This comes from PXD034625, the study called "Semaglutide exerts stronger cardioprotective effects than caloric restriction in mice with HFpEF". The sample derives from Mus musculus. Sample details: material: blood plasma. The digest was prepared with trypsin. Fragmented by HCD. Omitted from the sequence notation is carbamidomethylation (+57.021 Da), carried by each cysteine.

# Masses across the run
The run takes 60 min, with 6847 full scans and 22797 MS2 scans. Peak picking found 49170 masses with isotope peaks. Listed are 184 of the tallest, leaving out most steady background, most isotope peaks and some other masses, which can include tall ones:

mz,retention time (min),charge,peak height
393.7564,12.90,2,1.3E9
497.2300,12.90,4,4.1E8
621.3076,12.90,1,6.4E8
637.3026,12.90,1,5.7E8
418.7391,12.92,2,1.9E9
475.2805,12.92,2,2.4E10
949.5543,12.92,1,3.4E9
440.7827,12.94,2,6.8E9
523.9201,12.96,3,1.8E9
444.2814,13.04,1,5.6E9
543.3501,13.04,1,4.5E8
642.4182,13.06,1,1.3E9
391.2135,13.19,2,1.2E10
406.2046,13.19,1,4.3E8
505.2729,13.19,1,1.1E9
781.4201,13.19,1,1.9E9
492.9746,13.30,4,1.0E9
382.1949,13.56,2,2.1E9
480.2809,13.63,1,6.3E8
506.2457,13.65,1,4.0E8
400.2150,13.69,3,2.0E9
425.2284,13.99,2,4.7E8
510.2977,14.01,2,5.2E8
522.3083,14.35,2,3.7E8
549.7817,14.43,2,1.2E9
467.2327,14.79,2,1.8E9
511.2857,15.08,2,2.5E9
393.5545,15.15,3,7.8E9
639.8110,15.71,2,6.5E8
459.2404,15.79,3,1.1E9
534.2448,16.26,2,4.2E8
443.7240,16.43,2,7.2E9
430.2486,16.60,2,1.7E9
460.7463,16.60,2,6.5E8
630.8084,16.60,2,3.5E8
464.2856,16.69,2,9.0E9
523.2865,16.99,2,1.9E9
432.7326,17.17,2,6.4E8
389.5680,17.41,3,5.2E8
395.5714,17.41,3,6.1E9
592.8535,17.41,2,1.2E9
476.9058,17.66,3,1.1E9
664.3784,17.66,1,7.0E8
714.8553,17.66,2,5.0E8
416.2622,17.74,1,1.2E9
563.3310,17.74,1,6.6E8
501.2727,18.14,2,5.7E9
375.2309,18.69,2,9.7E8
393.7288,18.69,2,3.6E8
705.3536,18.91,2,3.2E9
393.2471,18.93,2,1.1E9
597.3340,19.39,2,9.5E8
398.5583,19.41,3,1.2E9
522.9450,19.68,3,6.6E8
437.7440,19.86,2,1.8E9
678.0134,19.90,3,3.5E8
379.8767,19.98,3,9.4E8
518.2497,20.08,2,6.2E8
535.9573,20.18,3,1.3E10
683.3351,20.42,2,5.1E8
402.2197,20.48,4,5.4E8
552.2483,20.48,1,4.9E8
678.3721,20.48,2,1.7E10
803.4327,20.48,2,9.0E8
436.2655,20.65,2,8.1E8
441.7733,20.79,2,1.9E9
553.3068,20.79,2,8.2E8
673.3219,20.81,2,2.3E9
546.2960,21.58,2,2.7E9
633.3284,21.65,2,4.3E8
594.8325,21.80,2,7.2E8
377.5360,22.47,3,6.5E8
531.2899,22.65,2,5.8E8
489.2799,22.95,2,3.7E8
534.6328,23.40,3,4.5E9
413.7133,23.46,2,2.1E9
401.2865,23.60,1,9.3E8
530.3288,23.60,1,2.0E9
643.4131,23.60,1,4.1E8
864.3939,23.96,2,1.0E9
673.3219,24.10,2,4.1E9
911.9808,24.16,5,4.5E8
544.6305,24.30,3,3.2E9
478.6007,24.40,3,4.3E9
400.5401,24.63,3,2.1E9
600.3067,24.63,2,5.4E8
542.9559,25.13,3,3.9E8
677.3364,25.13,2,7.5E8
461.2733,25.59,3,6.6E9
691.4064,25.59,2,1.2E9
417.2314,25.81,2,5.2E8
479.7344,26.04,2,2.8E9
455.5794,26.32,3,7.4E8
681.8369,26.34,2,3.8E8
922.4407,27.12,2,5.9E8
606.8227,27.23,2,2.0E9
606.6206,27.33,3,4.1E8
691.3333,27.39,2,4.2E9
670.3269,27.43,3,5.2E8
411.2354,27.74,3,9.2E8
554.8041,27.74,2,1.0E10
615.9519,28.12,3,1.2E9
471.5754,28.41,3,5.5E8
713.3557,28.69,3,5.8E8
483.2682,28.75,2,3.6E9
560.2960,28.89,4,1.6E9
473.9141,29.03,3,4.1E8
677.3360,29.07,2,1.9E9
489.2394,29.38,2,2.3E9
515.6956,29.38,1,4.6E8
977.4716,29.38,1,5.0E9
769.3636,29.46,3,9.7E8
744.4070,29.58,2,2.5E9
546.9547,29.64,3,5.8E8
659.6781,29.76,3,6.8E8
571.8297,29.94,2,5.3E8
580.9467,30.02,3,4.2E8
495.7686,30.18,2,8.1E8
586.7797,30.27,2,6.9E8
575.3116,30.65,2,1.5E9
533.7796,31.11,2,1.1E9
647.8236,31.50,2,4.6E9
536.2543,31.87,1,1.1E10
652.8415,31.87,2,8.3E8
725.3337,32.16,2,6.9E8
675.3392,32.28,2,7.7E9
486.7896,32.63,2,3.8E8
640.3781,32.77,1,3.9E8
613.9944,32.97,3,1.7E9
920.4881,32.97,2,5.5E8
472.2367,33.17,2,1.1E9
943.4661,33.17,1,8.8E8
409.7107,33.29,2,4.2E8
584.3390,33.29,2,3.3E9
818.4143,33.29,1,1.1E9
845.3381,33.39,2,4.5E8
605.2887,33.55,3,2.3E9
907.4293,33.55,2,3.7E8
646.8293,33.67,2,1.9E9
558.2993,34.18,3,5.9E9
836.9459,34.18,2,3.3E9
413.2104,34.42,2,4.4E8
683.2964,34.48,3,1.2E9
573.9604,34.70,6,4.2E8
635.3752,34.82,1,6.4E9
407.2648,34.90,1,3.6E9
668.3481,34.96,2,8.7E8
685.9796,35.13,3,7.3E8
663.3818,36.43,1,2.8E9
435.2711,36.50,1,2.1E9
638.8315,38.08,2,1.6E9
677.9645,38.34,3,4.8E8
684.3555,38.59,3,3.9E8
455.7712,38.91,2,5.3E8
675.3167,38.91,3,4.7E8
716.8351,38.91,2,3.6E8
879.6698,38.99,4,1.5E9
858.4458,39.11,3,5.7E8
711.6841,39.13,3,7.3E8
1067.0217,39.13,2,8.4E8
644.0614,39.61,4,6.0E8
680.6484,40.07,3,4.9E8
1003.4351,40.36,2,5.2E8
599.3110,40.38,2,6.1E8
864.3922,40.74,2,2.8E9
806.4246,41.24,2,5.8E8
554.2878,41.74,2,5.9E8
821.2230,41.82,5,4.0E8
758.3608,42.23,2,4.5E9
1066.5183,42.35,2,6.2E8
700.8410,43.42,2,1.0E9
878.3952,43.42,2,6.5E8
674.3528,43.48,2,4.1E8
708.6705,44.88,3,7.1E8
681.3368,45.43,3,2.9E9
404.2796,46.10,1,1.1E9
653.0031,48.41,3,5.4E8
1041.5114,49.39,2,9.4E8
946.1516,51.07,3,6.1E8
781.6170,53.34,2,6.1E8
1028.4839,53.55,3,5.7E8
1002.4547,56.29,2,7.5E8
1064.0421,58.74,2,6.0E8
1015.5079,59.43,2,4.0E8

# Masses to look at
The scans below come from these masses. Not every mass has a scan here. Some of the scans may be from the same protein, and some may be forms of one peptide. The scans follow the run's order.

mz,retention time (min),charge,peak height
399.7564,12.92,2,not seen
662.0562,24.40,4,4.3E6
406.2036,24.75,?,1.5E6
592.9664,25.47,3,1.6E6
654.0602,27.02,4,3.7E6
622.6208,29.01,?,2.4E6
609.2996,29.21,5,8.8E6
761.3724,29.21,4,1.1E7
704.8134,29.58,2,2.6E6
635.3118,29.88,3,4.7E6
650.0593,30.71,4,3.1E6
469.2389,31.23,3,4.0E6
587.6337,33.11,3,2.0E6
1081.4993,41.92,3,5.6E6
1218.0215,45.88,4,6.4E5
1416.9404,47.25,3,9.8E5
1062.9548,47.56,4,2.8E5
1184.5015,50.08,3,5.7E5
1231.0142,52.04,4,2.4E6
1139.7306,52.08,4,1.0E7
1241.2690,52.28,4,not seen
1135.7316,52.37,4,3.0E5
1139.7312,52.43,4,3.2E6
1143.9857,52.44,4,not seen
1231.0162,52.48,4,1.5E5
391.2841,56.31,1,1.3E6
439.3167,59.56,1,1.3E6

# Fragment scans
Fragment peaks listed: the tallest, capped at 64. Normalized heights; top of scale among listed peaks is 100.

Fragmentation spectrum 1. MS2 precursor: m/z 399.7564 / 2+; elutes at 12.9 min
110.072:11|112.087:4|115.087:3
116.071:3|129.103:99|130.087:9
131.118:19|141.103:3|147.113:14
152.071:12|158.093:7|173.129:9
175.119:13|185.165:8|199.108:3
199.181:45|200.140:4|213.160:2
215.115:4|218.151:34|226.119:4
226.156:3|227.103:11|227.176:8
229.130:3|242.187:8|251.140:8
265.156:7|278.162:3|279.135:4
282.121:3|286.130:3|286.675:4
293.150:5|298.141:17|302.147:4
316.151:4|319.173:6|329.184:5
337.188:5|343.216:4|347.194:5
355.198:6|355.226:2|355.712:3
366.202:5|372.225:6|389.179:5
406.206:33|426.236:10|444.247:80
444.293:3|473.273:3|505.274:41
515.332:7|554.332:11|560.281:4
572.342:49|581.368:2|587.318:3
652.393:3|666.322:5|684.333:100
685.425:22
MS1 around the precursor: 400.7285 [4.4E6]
What each peak is:
mz,ion
147.113,y1 +K
218.151,y2 +A
347.194,y3 +E
444.247,y4 +P
572.342,y5 +K
286.675,y5^2
685.425,y6 +L
343.216,y6^2
227.176,b2 +LL
581.368,b5 +KPE
129.103,y1-H2O
130.087,y1-NH3
200.140,y2-H2O
329.184,y3-H2O
426.236,y4-H2O
554.332,y5-H2O
278.162,y5-NH3^2
199.181,a2
298.141,PEA internal
337.188,KPE-H2O internal
355.198,KPE internal
Proposed peptide: LLKPEAK (confidence 99%)

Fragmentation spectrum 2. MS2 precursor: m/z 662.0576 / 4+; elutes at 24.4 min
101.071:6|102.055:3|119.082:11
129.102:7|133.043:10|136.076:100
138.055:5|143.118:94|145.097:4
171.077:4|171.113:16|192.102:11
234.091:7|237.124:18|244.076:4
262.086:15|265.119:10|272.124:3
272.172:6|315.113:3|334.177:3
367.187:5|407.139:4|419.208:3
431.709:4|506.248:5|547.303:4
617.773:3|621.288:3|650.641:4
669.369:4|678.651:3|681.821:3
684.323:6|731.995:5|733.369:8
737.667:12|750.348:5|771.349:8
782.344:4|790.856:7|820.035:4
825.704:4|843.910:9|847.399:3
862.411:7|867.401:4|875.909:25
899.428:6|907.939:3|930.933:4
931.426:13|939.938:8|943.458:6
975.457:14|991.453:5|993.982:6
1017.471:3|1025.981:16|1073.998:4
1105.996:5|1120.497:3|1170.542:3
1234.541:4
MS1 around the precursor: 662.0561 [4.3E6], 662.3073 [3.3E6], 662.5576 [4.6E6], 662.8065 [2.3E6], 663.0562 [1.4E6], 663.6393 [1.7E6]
What each peak is:
mz,ion
272.172,y2 +PR
419.208,y3 +M(+15.99)
547.303,y4 +K
733.369,y6 +GE
367.187,y6^2
862.411,y7 +E
431.709,y7^2
991.453,y8 +E
1120.497,y9 +E
1234.541,y10 +N
617.773,y10^2
681.821,y11^2 +K
790.856,y12^2 +W(+31.99)
847.399,y13^2 +I
875.909,y14^2 +G
939.938,y15^2 +Q
975.457,y16^2 +A
650.641,y16^3
1025.981,y17^2 +T
684.323,y17^3
1105.996,y18^2 +C
737.667,y18^3
771.349,y19^3 +T
825.704,y20^3 +Y
171.113,b2 +GI
334.177,b3 +Y
669.369,y6-CH4SO
1170.542,y10-CH4SO
782.344,y12-NH3^2
843.910,y14-CH4SO^2
867.401,y14-NH3^2
907.939,y15-CH4SO^2
930.933,y15-H2O^2
931.426,y15-NH3^2
943.458,y16-CH4SO^2
993.982,y17-CH4SO^2
1017.471,y17-NH3^2
1073.998,y18-CH4SO^2
143.118,a2
234.091,TC-CO internal
237.124,YT-CO internal
244.076,TC-H2O internal
262.086,TC internal
265.119,YT internal
101.071,Q immonium
102.055,E immonium
133.043,C(cam) immonium
136.076,Y immonium
Proposed peptide: GIYTCTAQGIW(+31.99)KNEEEGEKM(+15.99)PR (confidence 90%)

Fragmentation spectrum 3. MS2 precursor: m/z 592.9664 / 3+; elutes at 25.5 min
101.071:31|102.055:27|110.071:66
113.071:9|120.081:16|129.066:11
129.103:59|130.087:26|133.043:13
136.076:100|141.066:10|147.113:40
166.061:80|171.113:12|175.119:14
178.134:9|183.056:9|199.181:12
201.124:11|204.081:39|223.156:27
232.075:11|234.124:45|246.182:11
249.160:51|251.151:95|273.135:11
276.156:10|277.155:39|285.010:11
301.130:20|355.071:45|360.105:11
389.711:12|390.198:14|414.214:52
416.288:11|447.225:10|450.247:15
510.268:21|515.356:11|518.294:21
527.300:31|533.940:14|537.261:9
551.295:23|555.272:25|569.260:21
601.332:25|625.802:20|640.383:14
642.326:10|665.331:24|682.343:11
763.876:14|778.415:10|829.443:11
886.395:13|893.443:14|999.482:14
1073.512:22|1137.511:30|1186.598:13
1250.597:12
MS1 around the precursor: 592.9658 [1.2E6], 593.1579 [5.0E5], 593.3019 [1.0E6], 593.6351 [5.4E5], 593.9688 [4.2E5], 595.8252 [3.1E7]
What each peak is:
mz,ion
147.113,y1 +K
276.156,y2 +E
390.198,y3 +N
518.294,y4 +K
665.331,y5 +M(+15.99)
778.415,y6 +I
389.711,y6^2
893.443,y7 +D
447.225,y7^2
1137.511,y9 +N(+0.98)E
569.260,y9^2
1250.597,y10 +L
625.802,y10^2
682.343,y11^2 +L
763.876,y12^2 +Y
555.272,y13^3 +H
251.151,b2 +IH
414.214,b3 +Y
527.300,b4 +L
640.383,b5 +L
999.482,b8 +N(+0.98)ED
129.103,y1-H2O
130.087,y1-NH3
601.332,y5-CH4SO
829.443,y7-CH4SO
1073.512,y9-CH4SO
537.261,y9-CH4SO^2
1186.598,y10-CH4SO
223.156,a2
249.160,YL-CO internal
273.135,HY-CO internal
277.155,YL internal
301.130,HY internal
360.105,N(+0.98)ED internal
102.055,E immonium
110.071,H immonium
136.076,Y immonium
Proposed peptide: IHYLLN(+0.98)EDIM(+15.99)KNEK (confidence 95%)

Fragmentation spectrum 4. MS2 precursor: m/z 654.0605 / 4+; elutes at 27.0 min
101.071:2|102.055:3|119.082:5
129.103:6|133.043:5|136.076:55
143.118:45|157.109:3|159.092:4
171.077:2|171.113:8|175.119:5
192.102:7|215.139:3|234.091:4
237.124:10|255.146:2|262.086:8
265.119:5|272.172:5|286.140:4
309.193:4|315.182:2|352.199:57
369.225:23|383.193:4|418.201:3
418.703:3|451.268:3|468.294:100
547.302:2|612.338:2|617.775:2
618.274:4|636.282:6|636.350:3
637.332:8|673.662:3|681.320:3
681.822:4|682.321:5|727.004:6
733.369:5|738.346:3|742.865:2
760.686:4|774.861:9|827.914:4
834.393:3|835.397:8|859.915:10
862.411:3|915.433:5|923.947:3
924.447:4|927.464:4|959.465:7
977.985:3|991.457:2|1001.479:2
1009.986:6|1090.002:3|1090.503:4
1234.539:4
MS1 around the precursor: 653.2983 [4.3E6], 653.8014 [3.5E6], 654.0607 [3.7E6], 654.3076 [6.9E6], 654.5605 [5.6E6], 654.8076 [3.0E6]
Compared with scan 2, this peptide measures about 31.99 Da lighter. Shared peaks include scan 2's y2, y4, y6, y7, y8, y10, y10^2 and y11^2. Shifted by that mass, divided by the ion's charge: scan 2's y12^2 to 774.861, y14^2 to 859.915, y15^2 to 923.947, y16^2 to 959.465, y17^2 to 1009.986.
What each peak is:
mz,ion
175.119,y1 +R
272.172,y2 +P
547.302,y4 +KM(+15.99)
733.369,y6 +GE
862.411,y7 +E
991.457,y8 +E
1234.539,y10 +NE
617.775,y10^2
681.822,y11^2 +K
774.861,y12^2 +W
859.915,y14^2 +GI
923.947,y15^2 +Q
959.465,y16^2 +A
1009.986,y17^2 +T
673.662,y17^3
1090.002,y18^2 +C
727.004,y18^3
760.686,y19^3 +T
171.113,b2 +GI
157.109,y1-H2O
255.146,y2-NH3
742.865,y12-CH4SO^2
827.914,y14-CH4SO^2
915.433,y15-NH3^2
927.464,y16-CH4SO^2
977.985,y17-CH4SO^2
1001.479,y17-NH3^2
143.118,a2
101.071,Q immonium
102.055,E immonium
133.043,C(cam) immonium
136.076,Y immonium
159.092,W immonium
682.321,y11^2 M+1
924.447,y15^2 M+1
1090.503,y18^2 M+1
Proposed peptide: GIYTCTAQGIWKNEEEGEKM(+15.99)PR (confidence 99%)

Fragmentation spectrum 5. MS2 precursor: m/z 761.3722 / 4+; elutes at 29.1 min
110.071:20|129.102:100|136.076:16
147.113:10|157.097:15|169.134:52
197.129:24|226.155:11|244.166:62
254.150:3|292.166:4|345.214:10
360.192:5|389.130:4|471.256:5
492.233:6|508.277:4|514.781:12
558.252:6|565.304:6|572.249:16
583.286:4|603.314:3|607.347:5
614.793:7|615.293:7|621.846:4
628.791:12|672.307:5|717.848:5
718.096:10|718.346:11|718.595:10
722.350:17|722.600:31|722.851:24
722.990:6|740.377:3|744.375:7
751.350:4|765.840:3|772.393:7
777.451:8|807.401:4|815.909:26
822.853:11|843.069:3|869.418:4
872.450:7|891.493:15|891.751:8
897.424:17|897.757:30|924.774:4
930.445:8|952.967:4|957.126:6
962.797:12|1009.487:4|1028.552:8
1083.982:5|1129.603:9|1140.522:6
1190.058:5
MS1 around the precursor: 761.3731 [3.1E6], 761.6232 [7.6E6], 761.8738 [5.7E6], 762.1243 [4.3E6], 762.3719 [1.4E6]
What each peak is:
mz,ion
147.113,y1 +K
244.166,y2 +P
345.214,y3 +T
508.277,y4 +Y
607.347,y5 +V
777.451,y7 +GI
891.493,y8 +N
1028.552,y9 +H
514.781,y9^2
1129.603,y10 +T
565.304,y10^2
621.846,y11^2 +I
772.393,y14^2 +GED
815.909,y15^2 +S
872.450,y16^2 +I
1009.487,y18^2 +NC
843.069,y22^3
897.424,y23^3 +Y
930.445,y24^3 +V
962.797,y25^3 +P
722.350,y25^4
157.097,b2 +GV
254.150,b3 +P
672.307,b18^3
807.401,y15-NH3^2
129.102,a2
226.155,a3
169.134,VP-CO internal
197.129,VP internal
292.166,YK internal
360.192,PVY internal
389.130,SGED internal
603.314,PVYKD internal
740.377,PVYKDH internal
110.071,H immonium
136.076,Y immonium
722.600,y25^4 M+1
722.851,y25^4 M+2
897.757,y23^3 M+1
Proposed peptide: GVPVYKDHENCISGEDITHNGIVYTPK (confidence 99%)

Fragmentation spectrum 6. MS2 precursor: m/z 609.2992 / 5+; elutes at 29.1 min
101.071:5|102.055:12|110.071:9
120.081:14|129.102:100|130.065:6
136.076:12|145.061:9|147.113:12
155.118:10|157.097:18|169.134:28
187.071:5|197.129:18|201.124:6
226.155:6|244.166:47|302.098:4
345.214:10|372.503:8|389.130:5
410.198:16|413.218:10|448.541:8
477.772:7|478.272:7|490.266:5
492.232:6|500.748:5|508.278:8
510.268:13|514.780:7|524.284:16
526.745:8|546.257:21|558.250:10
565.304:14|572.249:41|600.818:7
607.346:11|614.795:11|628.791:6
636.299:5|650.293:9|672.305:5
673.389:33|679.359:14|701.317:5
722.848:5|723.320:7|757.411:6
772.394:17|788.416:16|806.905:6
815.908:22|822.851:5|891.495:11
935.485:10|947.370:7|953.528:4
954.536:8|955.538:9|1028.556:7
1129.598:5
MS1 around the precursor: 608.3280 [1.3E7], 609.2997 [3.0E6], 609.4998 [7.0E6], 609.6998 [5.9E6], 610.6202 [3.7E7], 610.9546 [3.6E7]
The same neutral mass as scan 5, in a different charge state and at about the same time. Recurring here: scan 5's y5, y8, y9, y9^2, y10, y10^2, y14^2 and y15^2.
What each peak is:
mz,ion
147.113,y1 +K
244.166,y2 +P
345.214,y3 +T
508.278,y4 +Y
607.346,y5 +V
891.495,y8 +NGI
1028.556,y9 +H
514.780,y9^2
1129.598,y10 +T
565.304,y10^2
679.359,y12^2 +DI
772.394,y14^2 +GE
815.908,y15^2 +S
157.097,b2 +GV
650.293,b11^2
672.305,b18^3
490.266,y4-H2O
806.905,y15-H2O^2
129.102,a2
226.155,a3
145.061,SG internal
169.134,VP-CO internal
187.071,GE internal
197.129,VP internal
201.124,IS internal
302.098,GED internal
389.130,SGED internal
102.055,E immonium
110.071,H immonium
136.076,Y immonium
Proposed peptide: GVPVYKDHENCISGEDITHNGIVYTPK (confidence 99%)

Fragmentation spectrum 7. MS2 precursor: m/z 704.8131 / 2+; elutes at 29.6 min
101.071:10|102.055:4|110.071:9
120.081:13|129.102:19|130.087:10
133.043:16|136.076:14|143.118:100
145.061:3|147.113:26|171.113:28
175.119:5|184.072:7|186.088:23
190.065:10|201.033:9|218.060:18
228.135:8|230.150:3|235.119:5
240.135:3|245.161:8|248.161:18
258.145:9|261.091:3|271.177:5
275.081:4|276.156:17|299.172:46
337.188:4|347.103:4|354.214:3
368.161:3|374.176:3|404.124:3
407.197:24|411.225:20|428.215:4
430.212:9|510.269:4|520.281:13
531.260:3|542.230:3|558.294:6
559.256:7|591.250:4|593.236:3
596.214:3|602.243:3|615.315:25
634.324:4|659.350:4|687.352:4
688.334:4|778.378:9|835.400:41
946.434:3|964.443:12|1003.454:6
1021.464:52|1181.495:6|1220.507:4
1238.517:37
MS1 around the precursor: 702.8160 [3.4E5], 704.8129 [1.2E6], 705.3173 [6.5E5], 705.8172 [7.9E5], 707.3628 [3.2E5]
What each peak is:
mz,ion
147.113,y1 +K
248.161,y2 +T
411.225,y3 +Y
558.294,y4 +F
615.315,y5 +G
778.378,y6 +Y
835.400,y7 +G
964.443,y8 +E
1021.464,y9 +G
1181.495,y10 +C
591.250,y10^2
1238.517,y11 +G
171.113,b2 +GI
228.135,b3 +G
129.102,y1-H2O
130.087,y1-NH3
230.150,y2-H2O
946.434,y8-H2O
1003.454,y9-H2O
1220.507,y11-H2O
143.118,a2
190.065,GC-CO internal
218.060,GC internal
275.081,GCG internal
347.103,CGE internal
368.161,YGF internal
404.124,GCGE internal
102.055,E immonium
120.081,F immonium
133.043,C(cam) immonium
136.076,Y immonium
Proposed peptide: GIGCGEGYGFYTK (confidence 99%)

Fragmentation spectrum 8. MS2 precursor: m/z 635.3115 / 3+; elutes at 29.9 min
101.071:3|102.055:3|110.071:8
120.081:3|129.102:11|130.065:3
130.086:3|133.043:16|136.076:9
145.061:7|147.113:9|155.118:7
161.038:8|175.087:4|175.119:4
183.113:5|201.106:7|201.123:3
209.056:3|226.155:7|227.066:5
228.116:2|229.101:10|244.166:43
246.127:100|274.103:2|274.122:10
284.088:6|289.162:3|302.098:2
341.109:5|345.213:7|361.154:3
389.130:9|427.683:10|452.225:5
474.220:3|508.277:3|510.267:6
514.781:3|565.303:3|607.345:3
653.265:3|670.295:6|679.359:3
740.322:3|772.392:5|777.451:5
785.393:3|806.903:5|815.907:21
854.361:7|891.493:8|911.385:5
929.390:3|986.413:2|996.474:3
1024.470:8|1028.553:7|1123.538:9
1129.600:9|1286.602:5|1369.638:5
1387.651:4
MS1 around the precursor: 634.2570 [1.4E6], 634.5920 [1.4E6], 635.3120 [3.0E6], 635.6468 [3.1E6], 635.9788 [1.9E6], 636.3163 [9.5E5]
Relative to scan 6, the neutral mass is about 1138.55 Da lighter. Shared peaks include that scan's y8, y9, y9^2, y10, y10^2, y12^2, y14^2 and y15^2.
What each peak is:
mz,ion
147.113,y1 +K
244.166,y2 +P
345.213,y3 +T
508.277,y4 +Y
607.345,y5 +V
777.451,y7 +GI
891.493,y8 +N
1028.553,y9 +H
514.781,y9^2
1129.600,y10 +T
565.303,y10^2
679.359,y12^2 +DI
772.392,y14^2 +GE
815.907,y15^2 +S
274.122,b2 +CI
361.154,b3 +S
129.102,y1-H2O
130.086,y1-NH3
226.155,y2-H2O
806.903,y15-H2O^2
133.043,a1
246.127,a2
145.061,SG internal
183.113,IS-H2O internal
201.123,IS internal
274.103,SGE internal
284.088,GED-H2O internal
302.098,GED internal
389.130,SGED internal
102.055,E immonium
110.071,H immonium
136.076,Y immonium
Proposed peptide: CISGEDITHNGIVYTPK (confidence 99%)

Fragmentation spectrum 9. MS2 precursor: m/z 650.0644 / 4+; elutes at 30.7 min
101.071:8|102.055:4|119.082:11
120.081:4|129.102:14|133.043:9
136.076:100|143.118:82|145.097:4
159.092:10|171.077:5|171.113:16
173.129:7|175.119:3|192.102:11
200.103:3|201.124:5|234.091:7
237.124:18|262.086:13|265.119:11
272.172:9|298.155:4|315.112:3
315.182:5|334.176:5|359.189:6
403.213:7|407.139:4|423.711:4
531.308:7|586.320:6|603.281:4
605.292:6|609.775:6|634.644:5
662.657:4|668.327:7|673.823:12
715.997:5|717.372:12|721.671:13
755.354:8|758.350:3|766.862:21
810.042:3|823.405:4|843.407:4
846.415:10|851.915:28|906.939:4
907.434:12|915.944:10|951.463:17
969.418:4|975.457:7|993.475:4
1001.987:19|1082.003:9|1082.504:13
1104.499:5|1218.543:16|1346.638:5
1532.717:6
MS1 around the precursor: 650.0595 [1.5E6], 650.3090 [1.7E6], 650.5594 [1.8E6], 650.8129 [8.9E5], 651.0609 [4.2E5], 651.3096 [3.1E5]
Relative to scan 4, the neutral mass is about 15.98 Da lighter. Recurring here: scan 4's b2, y1 and y2. Shifted by that mass: scan 4's y4 to 531.308, y6 to 717.372, y7 to 846.415, y8 to 975.457, y10 to 1218.543.
What each peak is:
mz,ion
175.119,y1 +R
272.172,y2 +P
403.213,y3 +M
531.308,y4 +K
717.372,y6 +GE
359.189,y6^2
846.415,y7 +E
423.711,y7^2
975.457,y8 +E
1104.499,y9 +E
1218.543,y10 +N
609.775,y10^2
1346.638,y11 +K
673.823,y11^2
1532.717,y12 +W
766.862,y12^2
823.405,y13^2 +I
851.915,y14^2 +G
915.944,y15^2 +Q
951.463,y16^2 +A
634.644,y16^3
1001.987,y17^2 +T
668.327,y17^3
1082.003,y18^2 +C
721.671,y18^3
755.354,y19^3 +T
171.113,b2 +GI
334.176,b3 +Y
758.350,y12-NH3^2
843.407,y14-NH3^2
906.939,y15-H2O^2
907.434,y15-NH3^2
993.475,y17-NH3^2
143.118,a2
200.103,AQ internal
234.091,TC-CO internal
237.124,YT-CO internal
262.086,TC internal
265.119,YT internal
315.182,WK internal
101.071,Q immonium
102.055,E immonium
133.043,C(cam) immonium
136.076,Y immonium
159.092,W immonium
1082.504,y18^2 M+1
Proposed peptide: GIYTCTAQGIWKNEEEGEKMPR (confidence 90%)

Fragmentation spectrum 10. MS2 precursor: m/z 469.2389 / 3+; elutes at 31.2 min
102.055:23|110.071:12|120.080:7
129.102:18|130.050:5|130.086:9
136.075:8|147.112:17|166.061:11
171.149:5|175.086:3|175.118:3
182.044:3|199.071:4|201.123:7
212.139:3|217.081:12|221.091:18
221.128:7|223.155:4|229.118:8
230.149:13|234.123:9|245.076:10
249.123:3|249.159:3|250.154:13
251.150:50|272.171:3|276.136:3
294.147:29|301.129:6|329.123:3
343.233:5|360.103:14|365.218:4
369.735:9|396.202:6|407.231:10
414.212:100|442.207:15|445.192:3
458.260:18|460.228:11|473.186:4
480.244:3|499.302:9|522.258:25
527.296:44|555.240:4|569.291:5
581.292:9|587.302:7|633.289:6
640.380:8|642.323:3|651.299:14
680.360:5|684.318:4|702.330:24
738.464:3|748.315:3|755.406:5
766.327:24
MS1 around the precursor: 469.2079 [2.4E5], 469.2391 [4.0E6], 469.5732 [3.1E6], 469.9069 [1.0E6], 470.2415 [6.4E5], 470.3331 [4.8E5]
Relative to scan 3, this peptide measures about 371.18 Da lighter. The peaks in common include that scan's b2, b3, b4, b5 and y1. Moved by the same mass: scan 3's y5 to 294.147 (y2 here), y6 to 407.231 (y3 here), y7 to 522.258 (y4 here), y9 to 766.327 (y6 here).
What each peak is:
mz,ion
147.112,y1 +K
294.147,y2 +M(+15.99)
407.231,y3 +I
522.258,y4 +D
651.299,y5 +E
766.327,y6 +N(+0.98)
251.150,b2 +IH
414.212,b3 +Y
527.296,b4 +L
640.380,b5 +L
755.406,b6 +N(+0.98)
129.102,y1-H2O
130.086,y1-NH3
230.149,y2-CH4SO
276.136,y2-H2O
343.233,y3-CH4SO
458.260,y4-CH4SO
587.302,y5-CH4SO
633.289,y5-H2O
702.330,y6-CH4SO
748.315,y6-H2O
396.202,b3-H2O
223.155,a2
499.302,a4
201.123,LN(+0.98)-CO internal
217.081,N(+0.98)E-CO internal
229.118,LN(+0.98) internal
245.076,N(+0.98)E internal
301.129,HY internal
360.103,N(+0.98)ED internal
473.186,LN(+0.98)ED internal
102.055,E immonium
110.071,H immonium
136.075,Y immonium
Proposed peptide: IHYLLN(+0.98)EDIM(+15.99)K (confidence 99%)

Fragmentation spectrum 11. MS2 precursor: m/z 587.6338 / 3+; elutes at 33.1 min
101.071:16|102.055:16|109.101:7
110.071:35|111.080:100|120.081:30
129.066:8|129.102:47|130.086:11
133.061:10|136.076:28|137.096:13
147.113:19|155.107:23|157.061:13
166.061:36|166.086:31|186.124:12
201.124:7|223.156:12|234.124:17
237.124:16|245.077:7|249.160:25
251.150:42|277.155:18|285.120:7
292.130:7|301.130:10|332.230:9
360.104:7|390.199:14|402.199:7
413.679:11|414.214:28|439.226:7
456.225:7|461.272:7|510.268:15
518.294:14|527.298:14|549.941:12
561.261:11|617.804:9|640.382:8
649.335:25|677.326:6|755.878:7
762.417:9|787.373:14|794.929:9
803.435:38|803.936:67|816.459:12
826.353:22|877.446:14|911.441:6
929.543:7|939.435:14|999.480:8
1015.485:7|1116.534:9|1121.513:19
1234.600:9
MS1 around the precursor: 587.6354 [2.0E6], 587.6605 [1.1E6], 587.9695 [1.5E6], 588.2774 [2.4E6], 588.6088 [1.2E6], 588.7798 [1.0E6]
Relative to scan 3, this peptide measures about 16.00 Da lighter. Recurring here: that scan's b2, b3, b4, b5, b8, y1, y3 and y4. Shifted by that mass, divided by the ion's charge: scan 3's y5 to 649.335, y6 to 762.417, y7 to 877.446, y7^2 to 439.226, y9 to 1121.513.
What each peak is:
mz,ion
147.113,y1 +K
390.199,y3 +NE
518.294,y4 +K
649.335,y5 +M
762.417,y6 +I
877.446,y7 +D
439.226,y7^2
1121.513,y9 +N(+0.98)E
561.261,y9^2
1234.600,y10 +L
617.804,y10^2
755.878,y12^2 +YL
549.941,y13^3 +H
251.150,b2 +IH
414.214,b3 +Y
527.298,b4 +L
640.382,b5 +L
999.480,b8 +N(+0.98)ED
129.102,y1-H2O
130.086,y1-NH3
223.156,a2
360.104,N(+0.98)ED internal
102.055,E immonium
110.071,H immonium
136.076,Y immonium
Proposed peptide: IHYLLN(+0.98)EDIMKNEK (confidence 95%)

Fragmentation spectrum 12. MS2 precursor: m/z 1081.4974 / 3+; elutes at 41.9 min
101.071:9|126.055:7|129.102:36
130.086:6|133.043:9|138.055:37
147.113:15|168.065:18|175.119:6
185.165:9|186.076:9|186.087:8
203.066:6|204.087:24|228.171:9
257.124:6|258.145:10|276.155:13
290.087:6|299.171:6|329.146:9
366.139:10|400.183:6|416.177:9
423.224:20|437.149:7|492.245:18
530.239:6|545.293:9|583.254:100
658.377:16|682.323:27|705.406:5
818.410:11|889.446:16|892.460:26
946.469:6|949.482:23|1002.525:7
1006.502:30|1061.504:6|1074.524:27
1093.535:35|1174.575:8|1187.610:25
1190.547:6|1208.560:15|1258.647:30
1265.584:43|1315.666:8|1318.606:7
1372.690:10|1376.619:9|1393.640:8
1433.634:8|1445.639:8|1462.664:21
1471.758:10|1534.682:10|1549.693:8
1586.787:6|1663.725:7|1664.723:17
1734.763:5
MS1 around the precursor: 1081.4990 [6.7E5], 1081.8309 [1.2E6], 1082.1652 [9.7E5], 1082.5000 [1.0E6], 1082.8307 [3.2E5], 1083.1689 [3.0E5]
What each peak is: no assignments
Proposed peptide: no reliable match

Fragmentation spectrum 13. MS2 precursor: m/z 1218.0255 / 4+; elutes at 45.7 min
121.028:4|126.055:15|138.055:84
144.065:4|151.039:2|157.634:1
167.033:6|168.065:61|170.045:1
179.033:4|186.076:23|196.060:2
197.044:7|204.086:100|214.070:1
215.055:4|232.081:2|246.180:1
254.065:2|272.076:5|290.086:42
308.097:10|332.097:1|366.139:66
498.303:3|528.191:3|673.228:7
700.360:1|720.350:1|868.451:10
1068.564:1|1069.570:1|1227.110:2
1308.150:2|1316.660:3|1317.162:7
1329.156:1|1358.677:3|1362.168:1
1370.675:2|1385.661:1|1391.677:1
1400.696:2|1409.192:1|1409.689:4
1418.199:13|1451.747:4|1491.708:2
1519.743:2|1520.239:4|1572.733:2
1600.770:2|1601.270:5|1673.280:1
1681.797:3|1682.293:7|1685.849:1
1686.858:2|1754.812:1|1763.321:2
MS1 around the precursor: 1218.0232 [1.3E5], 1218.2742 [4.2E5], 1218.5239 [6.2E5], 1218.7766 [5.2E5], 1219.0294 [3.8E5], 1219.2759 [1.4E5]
What each peak is:
mz,ion
498.303,y4
700.360,y6 +SD
868.451,y8 +PA
1068.564,y10 +SL
1451.747,y14
1685.849,y16 +SF
720.350,b6
138.055,ox HexNAc fragment
144.065,ox HexNAc fragment
168.065,ox HexNAc-2H2O
186.076,ox HexNAc-H2O
204.086,ox HexNAc
290.086,ox NeuGc-H2O
308.097,ox NeuGc
366.139,ox HexHexNAc
528.191,ox Hex2HexNAc
1316.660,Y0^2
1418.199,Y1^2
1519.743,Y2^2
1600.770,Y3^2
1681.797,Y4^2
1069.570,y10 M+1
1317.162,Y0^2 M+1
1520.239,Y2^2 M+1
1601.270,Y3^2 M+1
1682.293,Y4^2 M+1
1686.858,y16 M+1
Proposed peptide: CFANKVN(+2236.76)LSFPSAQSLPASDTHLK (confidence 90%)

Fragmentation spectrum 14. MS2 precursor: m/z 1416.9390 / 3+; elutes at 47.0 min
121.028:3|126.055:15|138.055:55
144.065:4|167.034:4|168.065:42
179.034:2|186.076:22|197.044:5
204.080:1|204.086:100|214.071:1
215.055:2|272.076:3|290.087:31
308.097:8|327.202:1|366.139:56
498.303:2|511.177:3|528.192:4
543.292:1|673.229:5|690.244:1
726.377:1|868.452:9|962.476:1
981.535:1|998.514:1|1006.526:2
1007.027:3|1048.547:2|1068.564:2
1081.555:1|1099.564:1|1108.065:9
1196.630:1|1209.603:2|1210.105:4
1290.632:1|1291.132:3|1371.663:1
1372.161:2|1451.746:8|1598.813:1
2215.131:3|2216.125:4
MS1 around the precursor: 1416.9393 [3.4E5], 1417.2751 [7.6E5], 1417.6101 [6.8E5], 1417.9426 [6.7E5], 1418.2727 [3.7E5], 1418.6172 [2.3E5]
What each peak is:
mz,ion
498.303,y4
868.452,y8
981.535,y9 +L
1068.564,y10 +S
1196.630,y11 +Q
1451.746,y14 +PSA
726.377,y14^2
1598.813,y15 +F
327.202,b3 +VNL
543.292,b5-H2O
138.055,ox HexNAc fragment
144.065,ox HexNAc fragment
168.065,ox HexNAc-2H2O
186.076,ox HexNAc-H2O
204.086,ox HexNAc
290.087,ox NeuGc-H2O
308.097,ox NeuGc
366.139,ox HexHexNAc
528.192,ox Hex2HexNAc
1006.526,Y0^2
1108.065,Y1^2
1209.603,Y2^2
1290.632,Y3^2
1371.663,Y4^2
2215.131,Y1
1007.027,Y0^2 M+1
1210.105,Y2^2 M+1
1291.132,Y3^2 M+1
1372.161,Y4^2 M+1
2216.125,Y1 M+1
Proposed peptide: VN(+2236.76)LSFPSAQSLPASDTHLK (confidence 90%)

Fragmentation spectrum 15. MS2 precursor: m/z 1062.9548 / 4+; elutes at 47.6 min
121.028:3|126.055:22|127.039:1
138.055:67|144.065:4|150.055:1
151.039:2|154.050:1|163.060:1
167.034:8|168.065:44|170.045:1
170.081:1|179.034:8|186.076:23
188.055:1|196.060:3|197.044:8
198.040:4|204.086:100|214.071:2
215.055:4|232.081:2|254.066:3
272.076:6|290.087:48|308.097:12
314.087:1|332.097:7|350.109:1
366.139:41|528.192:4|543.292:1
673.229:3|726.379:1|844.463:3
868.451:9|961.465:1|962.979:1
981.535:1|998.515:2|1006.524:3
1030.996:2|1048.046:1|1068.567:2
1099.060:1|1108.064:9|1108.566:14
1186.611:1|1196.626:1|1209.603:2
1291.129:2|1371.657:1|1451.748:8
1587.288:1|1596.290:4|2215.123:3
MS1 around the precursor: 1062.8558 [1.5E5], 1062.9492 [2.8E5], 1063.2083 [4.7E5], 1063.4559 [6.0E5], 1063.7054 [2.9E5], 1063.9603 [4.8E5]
What each peak is:
mz,ion
868.451,y8
981.535,y9 +L
1068.567,y10 +S
1196.626,y11 +Q
1451.748,y14 +PSA
726.379,y14^2
543.292,b5-H2O
138.055,ox HexNAc fragment
144.065,ox HexNAc fragment
168.065,ox HexNAc-2H2O
186.076,ox HexNAc-H2O
204.086,ox HexNAc
290.087,ox NeuGc-H2O
308.097,ox NeuGc
366.139,ox HexHexNAc
528.192,ox Hex2HexNAc
1006.524,Y0^2
1108.064,Y1^2
1209.603,Y2^2
1371.657,Y4^2
2215.123,Y1
1108.566,Y1^2 M+1
Proposed peptide: VN(+2236.76)LSFPSAQSLPASDTHLK (confidence 90%)

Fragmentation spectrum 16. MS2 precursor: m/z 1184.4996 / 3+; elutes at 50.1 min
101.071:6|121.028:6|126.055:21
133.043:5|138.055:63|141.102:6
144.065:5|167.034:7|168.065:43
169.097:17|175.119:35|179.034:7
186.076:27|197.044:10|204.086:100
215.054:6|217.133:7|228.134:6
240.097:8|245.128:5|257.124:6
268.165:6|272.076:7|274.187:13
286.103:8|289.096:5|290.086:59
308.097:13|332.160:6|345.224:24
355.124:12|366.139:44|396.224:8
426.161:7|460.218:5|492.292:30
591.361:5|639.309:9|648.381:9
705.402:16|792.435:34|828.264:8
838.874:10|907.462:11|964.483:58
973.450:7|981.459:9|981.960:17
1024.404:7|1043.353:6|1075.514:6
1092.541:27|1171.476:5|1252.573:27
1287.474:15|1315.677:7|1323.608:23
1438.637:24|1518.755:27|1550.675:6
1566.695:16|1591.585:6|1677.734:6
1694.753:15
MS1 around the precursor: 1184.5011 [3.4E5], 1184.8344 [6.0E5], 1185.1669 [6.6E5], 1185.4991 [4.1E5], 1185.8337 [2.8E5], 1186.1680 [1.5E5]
What each peak is:
mz,ion
175.119,y1 +R
274.187,y2 +V
345.224,y3 +A
492.292,y4 +F
591.361,y5 +V
648.381,y6 +G
705.402,y7 +G
792.435,y8 +S
907.462,y9 +D
964.483,y10 +G
1092.541,y11 +Q
1252.573,y12 +C
1323.608,y13 +A
1438.637,y14 +D
1566.695,y15 +Q
1694.753,y16 +Q
981.459,y19^2 +PAV
1024.404,b9
1171.476,b10 +F
1075.514,y11-NH3
1677.734,y16-NH3
838.874,y16-H2O^2
286.103,b3-H2O
268.165,PAV internal
332.160,SPF internal
396.224,PAVQ internal
460.218,PFSQ internal
639.309,PAVQQD internal
101.071,Q immonium
133.043,C(cam) immonium
981.960,y19^2 M+1
Proposed peptide: DTSPFSQNM(+15.99)FCSGDPAVQQDACQGDSGGVFAVR (confidence 99%)

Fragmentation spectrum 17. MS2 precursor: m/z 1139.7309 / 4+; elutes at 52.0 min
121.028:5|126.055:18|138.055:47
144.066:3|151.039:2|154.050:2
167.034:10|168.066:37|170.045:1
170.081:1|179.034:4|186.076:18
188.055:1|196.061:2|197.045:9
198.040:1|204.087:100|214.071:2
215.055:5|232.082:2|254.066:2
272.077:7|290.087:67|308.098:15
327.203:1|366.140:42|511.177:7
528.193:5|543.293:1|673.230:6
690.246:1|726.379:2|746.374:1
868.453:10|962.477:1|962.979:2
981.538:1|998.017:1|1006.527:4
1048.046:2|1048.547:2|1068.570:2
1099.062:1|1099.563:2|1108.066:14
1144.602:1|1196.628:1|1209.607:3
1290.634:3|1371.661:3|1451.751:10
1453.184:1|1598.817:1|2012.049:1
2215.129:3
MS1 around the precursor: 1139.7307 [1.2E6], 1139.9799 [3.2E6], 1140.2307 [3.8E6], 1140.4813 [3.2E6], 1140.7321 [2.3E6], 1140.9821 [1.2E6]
What each peak is:
mz,ion
868.453,y8
981.538,y9 +L
1068.570,y10 +S
1196.628,y11 +Q
1451.751,y14 +PSA
726.379,y14^2
1598.817,y15 +F
327.203,b3 +VNL
1144.602,b11
543.293,b5-H2O
138.055,ox HexNAc fragment
144.066,ox HexNAc fragment
168.066,ox HexNAc-2H2O
186.076,ox HexNAc-H2O
204.087,ox HexNAc
290.087,ox NeuGc-H2O
308.098,ox NeuGc
366.140,ox HexHexNAc
528.193,ox Hex2HexNAc
1006.527,Y0^2
1108.066,Y1^2
1209.607,Y2^2
1290.634,Y3^2
1371.661,Y4^2
2012.049,Y0
2215.129,Y1
Proposed peptide: VN(+2543.85)LSFPSAQSLPASDTHLK (confidence 90%)

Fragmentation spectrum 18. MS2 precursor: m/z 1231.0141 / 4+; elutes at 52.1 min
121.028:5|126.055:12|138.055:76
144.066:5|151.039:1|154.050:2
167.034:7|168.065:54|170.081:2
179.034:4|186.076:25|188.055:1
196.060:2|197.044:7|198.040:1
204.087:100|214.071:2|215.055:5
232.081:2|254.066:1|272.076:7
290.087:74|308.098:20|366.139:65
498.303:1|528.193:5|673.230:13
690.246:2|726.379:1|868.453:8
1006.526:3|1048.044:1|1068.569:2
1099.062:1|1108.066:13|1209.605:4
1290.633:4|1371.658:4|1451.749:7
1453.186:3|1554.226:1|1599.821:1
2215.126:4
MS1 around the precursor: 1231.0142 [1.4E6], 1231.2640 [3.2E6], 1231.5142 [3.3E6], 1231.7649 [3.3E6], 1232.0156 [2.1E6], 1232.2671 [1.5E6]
What each peak is:
mz,ion
498.303,y4
868.453,y8
1068.569,y10 +SL
1451.749,y14
726.379,y14^2
138.055,ox HexNAc fragment
144.066,ox HexNAc fragment
168.065,ox HexNAc-2H2O
186.076,ox HexNAc-H2O
204.087,ox HexNAc
290.087,ox NeuGc-H2O
308.098,ox NeuGc
366.139,ox HexHexNAc
528.193,ox Hex2HexNAc
1006.526,Y0^2
1108.066,Y1^2
1209.605,Y2^2
1290.633,Y3^2
1371.658,Y4^2
2215.126,Y1
Proposed peptide: VN(+2908.98)LSFPSAQSLPASDTHLK (confidence 90%)

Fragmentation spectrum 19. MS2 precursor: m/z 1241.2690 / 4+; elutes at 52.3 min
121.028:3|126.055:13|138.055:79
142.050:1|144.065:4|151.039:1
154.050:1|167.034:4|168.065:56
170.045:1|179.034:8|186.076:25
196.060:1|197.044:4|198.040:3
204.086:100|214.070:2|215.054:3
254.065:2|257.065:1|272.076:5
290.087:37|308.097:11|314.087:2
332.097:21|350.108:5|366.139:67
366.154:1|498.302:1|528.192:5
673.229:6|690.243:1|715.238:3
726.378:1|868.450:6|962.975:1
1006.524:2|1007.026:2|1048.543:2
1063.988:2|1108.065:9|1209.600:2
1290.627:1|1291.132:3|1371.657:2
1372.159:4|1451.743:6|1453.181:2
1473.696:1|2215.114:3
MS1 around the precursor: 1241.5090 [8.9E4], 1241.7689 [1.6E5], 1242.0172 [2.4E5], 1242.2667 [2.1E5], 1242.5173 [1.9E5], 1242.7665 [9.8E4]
What each peak is: no assignments
Proposed peptide: not identified

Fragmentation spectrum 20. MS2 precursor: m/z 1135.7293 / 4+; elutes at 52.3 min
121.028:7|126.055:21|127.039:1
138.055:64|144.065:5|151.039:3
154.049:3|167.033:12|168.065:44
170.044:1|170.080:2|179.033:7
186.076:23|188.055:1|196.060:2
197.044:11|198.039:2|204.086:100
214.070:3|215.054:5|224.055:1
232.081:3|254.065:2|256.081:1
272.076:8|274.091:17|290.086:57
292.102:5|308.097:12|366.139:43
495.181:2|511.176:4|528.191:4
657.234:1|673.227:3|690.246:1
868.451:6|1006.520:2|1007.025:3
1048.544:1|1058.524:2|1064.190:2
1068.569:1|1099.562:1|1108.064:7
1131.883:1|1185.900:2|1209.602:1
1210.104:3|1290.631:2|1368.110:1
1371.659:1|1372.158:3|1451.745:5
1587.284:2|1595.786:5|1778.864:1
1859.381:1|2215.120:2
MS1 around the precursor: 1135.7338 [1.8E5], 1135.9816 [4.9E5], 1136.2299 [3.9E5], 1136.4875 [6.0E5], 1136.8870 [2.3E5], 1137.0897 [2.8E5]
What each peak is: no assignments
Proposed peptide: no reliable match

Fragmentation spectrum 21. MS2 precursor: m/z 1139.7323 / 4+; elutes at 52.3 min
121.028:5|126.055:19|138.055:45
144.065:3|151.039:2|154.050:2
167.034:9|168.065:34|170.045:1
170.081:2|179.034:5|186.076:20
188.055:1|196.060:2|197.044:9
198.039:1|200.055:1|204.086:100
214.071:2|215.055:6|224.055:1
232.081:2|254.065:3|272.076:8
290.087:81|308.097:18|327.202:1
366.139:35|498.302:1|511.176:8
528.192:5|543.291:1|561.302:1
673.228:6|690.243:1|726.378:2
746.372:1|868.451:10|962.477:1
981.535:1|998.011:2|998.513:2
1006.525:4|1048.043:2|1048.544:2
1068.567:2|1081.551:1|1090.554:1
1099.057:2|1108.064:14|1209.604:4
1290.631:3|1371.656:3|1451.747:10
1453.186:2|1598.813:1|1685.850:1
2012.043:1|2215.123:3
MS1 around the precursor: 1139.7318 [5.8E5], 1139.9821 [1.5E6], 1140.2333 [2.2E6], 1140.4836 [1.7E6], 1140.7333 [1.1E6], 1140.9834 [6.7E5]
What each peak is:
mz,ion
498.302,y4
868.451,y8
981.535,y9 +L
1068.567,y10 +S
1451.747,y14
726.378,y14^2
1598.813,y15 +F
1685.850,y16 +S
327.202,b3 +VNL
561.302,b5 +SF
543.291,b5-H2O
138.055,ox HexNAc fragment
144.065,ox HexNAc fragment
168.065,ox HexNAc-2H2O
186.076,ox HexNAc-H2O
204.086,ox HexNAc
290.087,ox NeuGc-H2O
308.097,ox NeuGc
366.139,ox HexHexNAc
528.192,ox Hex2HexNAc
1006.525,Y0^2
1108.064,Y1^2
1209.604,Y2^2
1290.631,Y3^2
1371.656,Y4^2
2012.043,Y0
2215.123,Y1
Proposed peptide: VN(+2543.85)LSFPSAQSLPASDTHLK (confidence 90%)

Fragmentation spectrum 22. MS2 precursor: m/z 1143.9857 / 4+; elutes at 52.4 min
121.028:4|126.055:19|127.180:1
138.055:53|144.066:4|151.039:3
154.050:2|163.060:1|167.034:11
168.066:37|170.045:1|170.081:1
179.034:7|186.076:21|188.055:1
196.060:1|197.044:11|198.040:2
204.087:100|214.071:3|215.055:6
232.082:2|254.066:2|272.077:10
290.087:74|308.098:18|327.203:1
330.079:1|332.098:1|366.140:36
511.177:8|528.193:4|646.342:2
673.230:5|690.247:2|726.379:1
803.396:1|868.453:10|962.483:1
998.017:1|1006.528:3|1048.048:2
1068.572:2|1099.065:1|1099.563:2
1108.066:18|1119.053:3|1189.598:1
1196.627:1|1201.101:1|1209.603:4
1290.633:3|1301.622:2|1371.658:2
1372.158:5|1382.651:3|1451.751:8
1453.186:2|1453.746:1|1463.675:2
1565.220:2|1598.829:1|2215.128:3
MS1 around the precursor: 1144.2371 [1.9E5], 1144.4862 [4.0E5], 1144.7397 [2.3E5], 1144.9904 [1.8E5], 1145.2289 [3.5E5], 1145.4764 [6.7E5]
What each peak is:
mz,ion
868.453,y8
1068.572,y10 +SL
1196.627,y11 +Q
1451.751,y14 +PSA
726.379,y14^2
1598.829,y15 +F
327.203,b3 +VNL
138.055,ox HexNAc fragment
144.066,ox HexNAc fragment
168.066,ox HexNAc-2H2O
186.076,ox HexNAc-H2O
204.087,ox HexNAc
290.087,ox NeuGc-H2O
308.098,ox NeuGc
366.140,ox HexHexNAc
528.193,ox Hex2HexNAc
1006.528,Y0^2
1108.066,Y1^2
1209.603,Y2^2
1290.633,Y3^2
1371.658,Y4^2
2215.128,Y1
1372.158,Y4^2 M+1
Proposed peptide: VN(+2560.87)LSFPSAQSLPASDTHLK (confidence 90%)

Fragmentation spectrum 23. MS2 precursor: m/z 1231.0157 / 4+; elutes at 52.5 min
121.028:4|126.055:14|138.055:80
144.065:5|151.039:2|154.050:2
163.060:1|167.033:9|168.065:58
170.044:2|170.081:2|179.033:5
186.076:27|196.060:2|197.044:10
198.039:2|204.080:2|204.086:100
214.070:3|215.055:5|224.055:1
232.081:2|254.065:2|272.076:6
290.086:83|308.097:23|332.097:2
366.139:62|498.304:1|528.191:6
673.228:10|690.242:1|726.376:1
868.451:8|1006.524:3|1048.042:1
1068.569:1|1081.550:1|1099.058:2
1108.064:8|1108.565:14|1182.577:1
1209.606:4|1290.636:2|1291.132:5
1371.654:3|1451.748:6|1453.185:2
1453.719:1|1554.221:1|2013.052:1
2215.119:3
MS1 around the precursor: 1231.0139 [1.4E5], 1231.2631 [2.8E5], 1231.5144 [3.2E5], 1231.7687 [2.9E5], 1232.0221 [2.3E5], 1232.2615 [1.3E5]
What each peak is:
mz,ion
498.304,y4
868.451,y8
1068.569,y10 +SL
1451.748,y14
726.376,y14^2
138.055,ox HexNAc fragment
144.065,ox HexNAc fragment
168.065,ox HexNAc-2H2O
186.076,ox HexNAc-H2O
204.086,ox HexNAc
290.086,ox NeuGc-H2O
308.097,ox NeuGc
366.139,ox HexHexNAc
528.191,ox Hex2HexNAc
1006.524,Y0^2
1108.064,Y1^2
1209.606,Y2^2
1290.636,Y3^2
1371.654,Y4^2
2215.119,Y1
1108.565,Y1^2 M+1
1291.132,Y3^2 M+1
Proposed peptide: VN(+2908.98)LSFPSAQSLPASDTHLK (confidence 90%)

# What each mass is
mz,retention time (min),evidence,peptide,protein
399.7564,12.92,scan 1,LLKPEAK,Pzp
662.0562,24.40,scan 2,GIYTCTAQGIW(+31.99)KNEEEGEKM(+15.99)PR,C1ra (or a close relative)
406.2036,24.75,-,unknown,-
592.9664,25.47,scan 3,IHYLLN(+0.98)EDIM(+15.99)KNEK,Pzp
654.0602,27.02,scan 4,GIYTCTAQGIWKNEEEGEKM(+15.99)PR,C1ra (or a close relative)
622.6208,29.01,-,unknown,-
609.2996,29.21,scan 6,GVPVYKDHENCISGEDITHNGIVYTPK,Pzp
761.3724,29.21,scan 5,GVPVYKDHENCISGEDITHNGIVYTPK,Pzp
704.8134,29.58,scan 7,GIGCGEGYGFYTK,C1ra (or a close relative)
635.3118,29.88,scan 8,CISGEDITHNGIVYTPK,Pzp
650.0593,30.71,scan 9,GIYTCTAQGIWKNEEEGEKMPR,C1ra (or a close relative)
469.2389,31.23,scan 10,IHYLLN(+0.98)EDIM(+15.99)K,Pzp
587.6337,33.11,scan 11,IHYLLN(+0.98)EDIMKNEK,Pzp
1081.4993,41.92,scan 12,unknown,-
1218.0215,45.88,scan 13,CFANKVN(+2236.76)LSFPSAQSLPASDTHLK,Pzp
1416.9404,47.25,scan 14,VN(+2236.76)LSFPSAQSLPASDTHLK,Pzp
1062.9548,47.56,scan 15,VN(+2236.76)LSFPSAQSLPASDTHLK,Pzp
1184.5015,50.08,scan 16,DTSPFSQNM(+15.99)FCSGDPAVQQDACQGDSGGVFAVR,C1ra (or a close relative)
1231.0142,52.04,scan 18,VN(+2908.98)LSFPSAQSLPASDTHLK,Pzp
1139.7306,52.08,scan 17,VN(+2543.85)LSFPSAQSLPASDTHLK,Pzp
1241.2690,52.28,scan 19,unknown,-
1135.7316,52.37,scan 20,unknown,-
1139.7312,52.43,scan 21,VN(+2543.85)LSFPSAQSLPASDTHLK,Pzp
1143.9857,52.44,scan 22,VN(+2560.87)LSFPSAQSLPASDTHLK,Pzp
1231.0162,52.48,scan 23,VN(+2908.98)LSFPSAQSLPASDTHLK,Pzp
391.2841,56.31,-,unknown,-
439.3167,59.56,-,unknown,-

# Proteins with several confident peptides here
- Scans 1, 3, 5, 6, 8, 10, 11, 13, 14, 15, 17, 18, 21, 22 and 23: 7 peptides of Pregnancy zone protein (Pzp, Q61838). These scans cover residues 477-490, 562-585, 605-611 and 632-658 of its 1495 residues.
- Scans 2, 4, 7, 9 and 16: 3 peptides of Complement C1r-A subcomponent (C1ra, Q8CG16). These scans cover residues 424-445, 631-663 and 679-691 of its 707 residues. Each could also come from a close relative.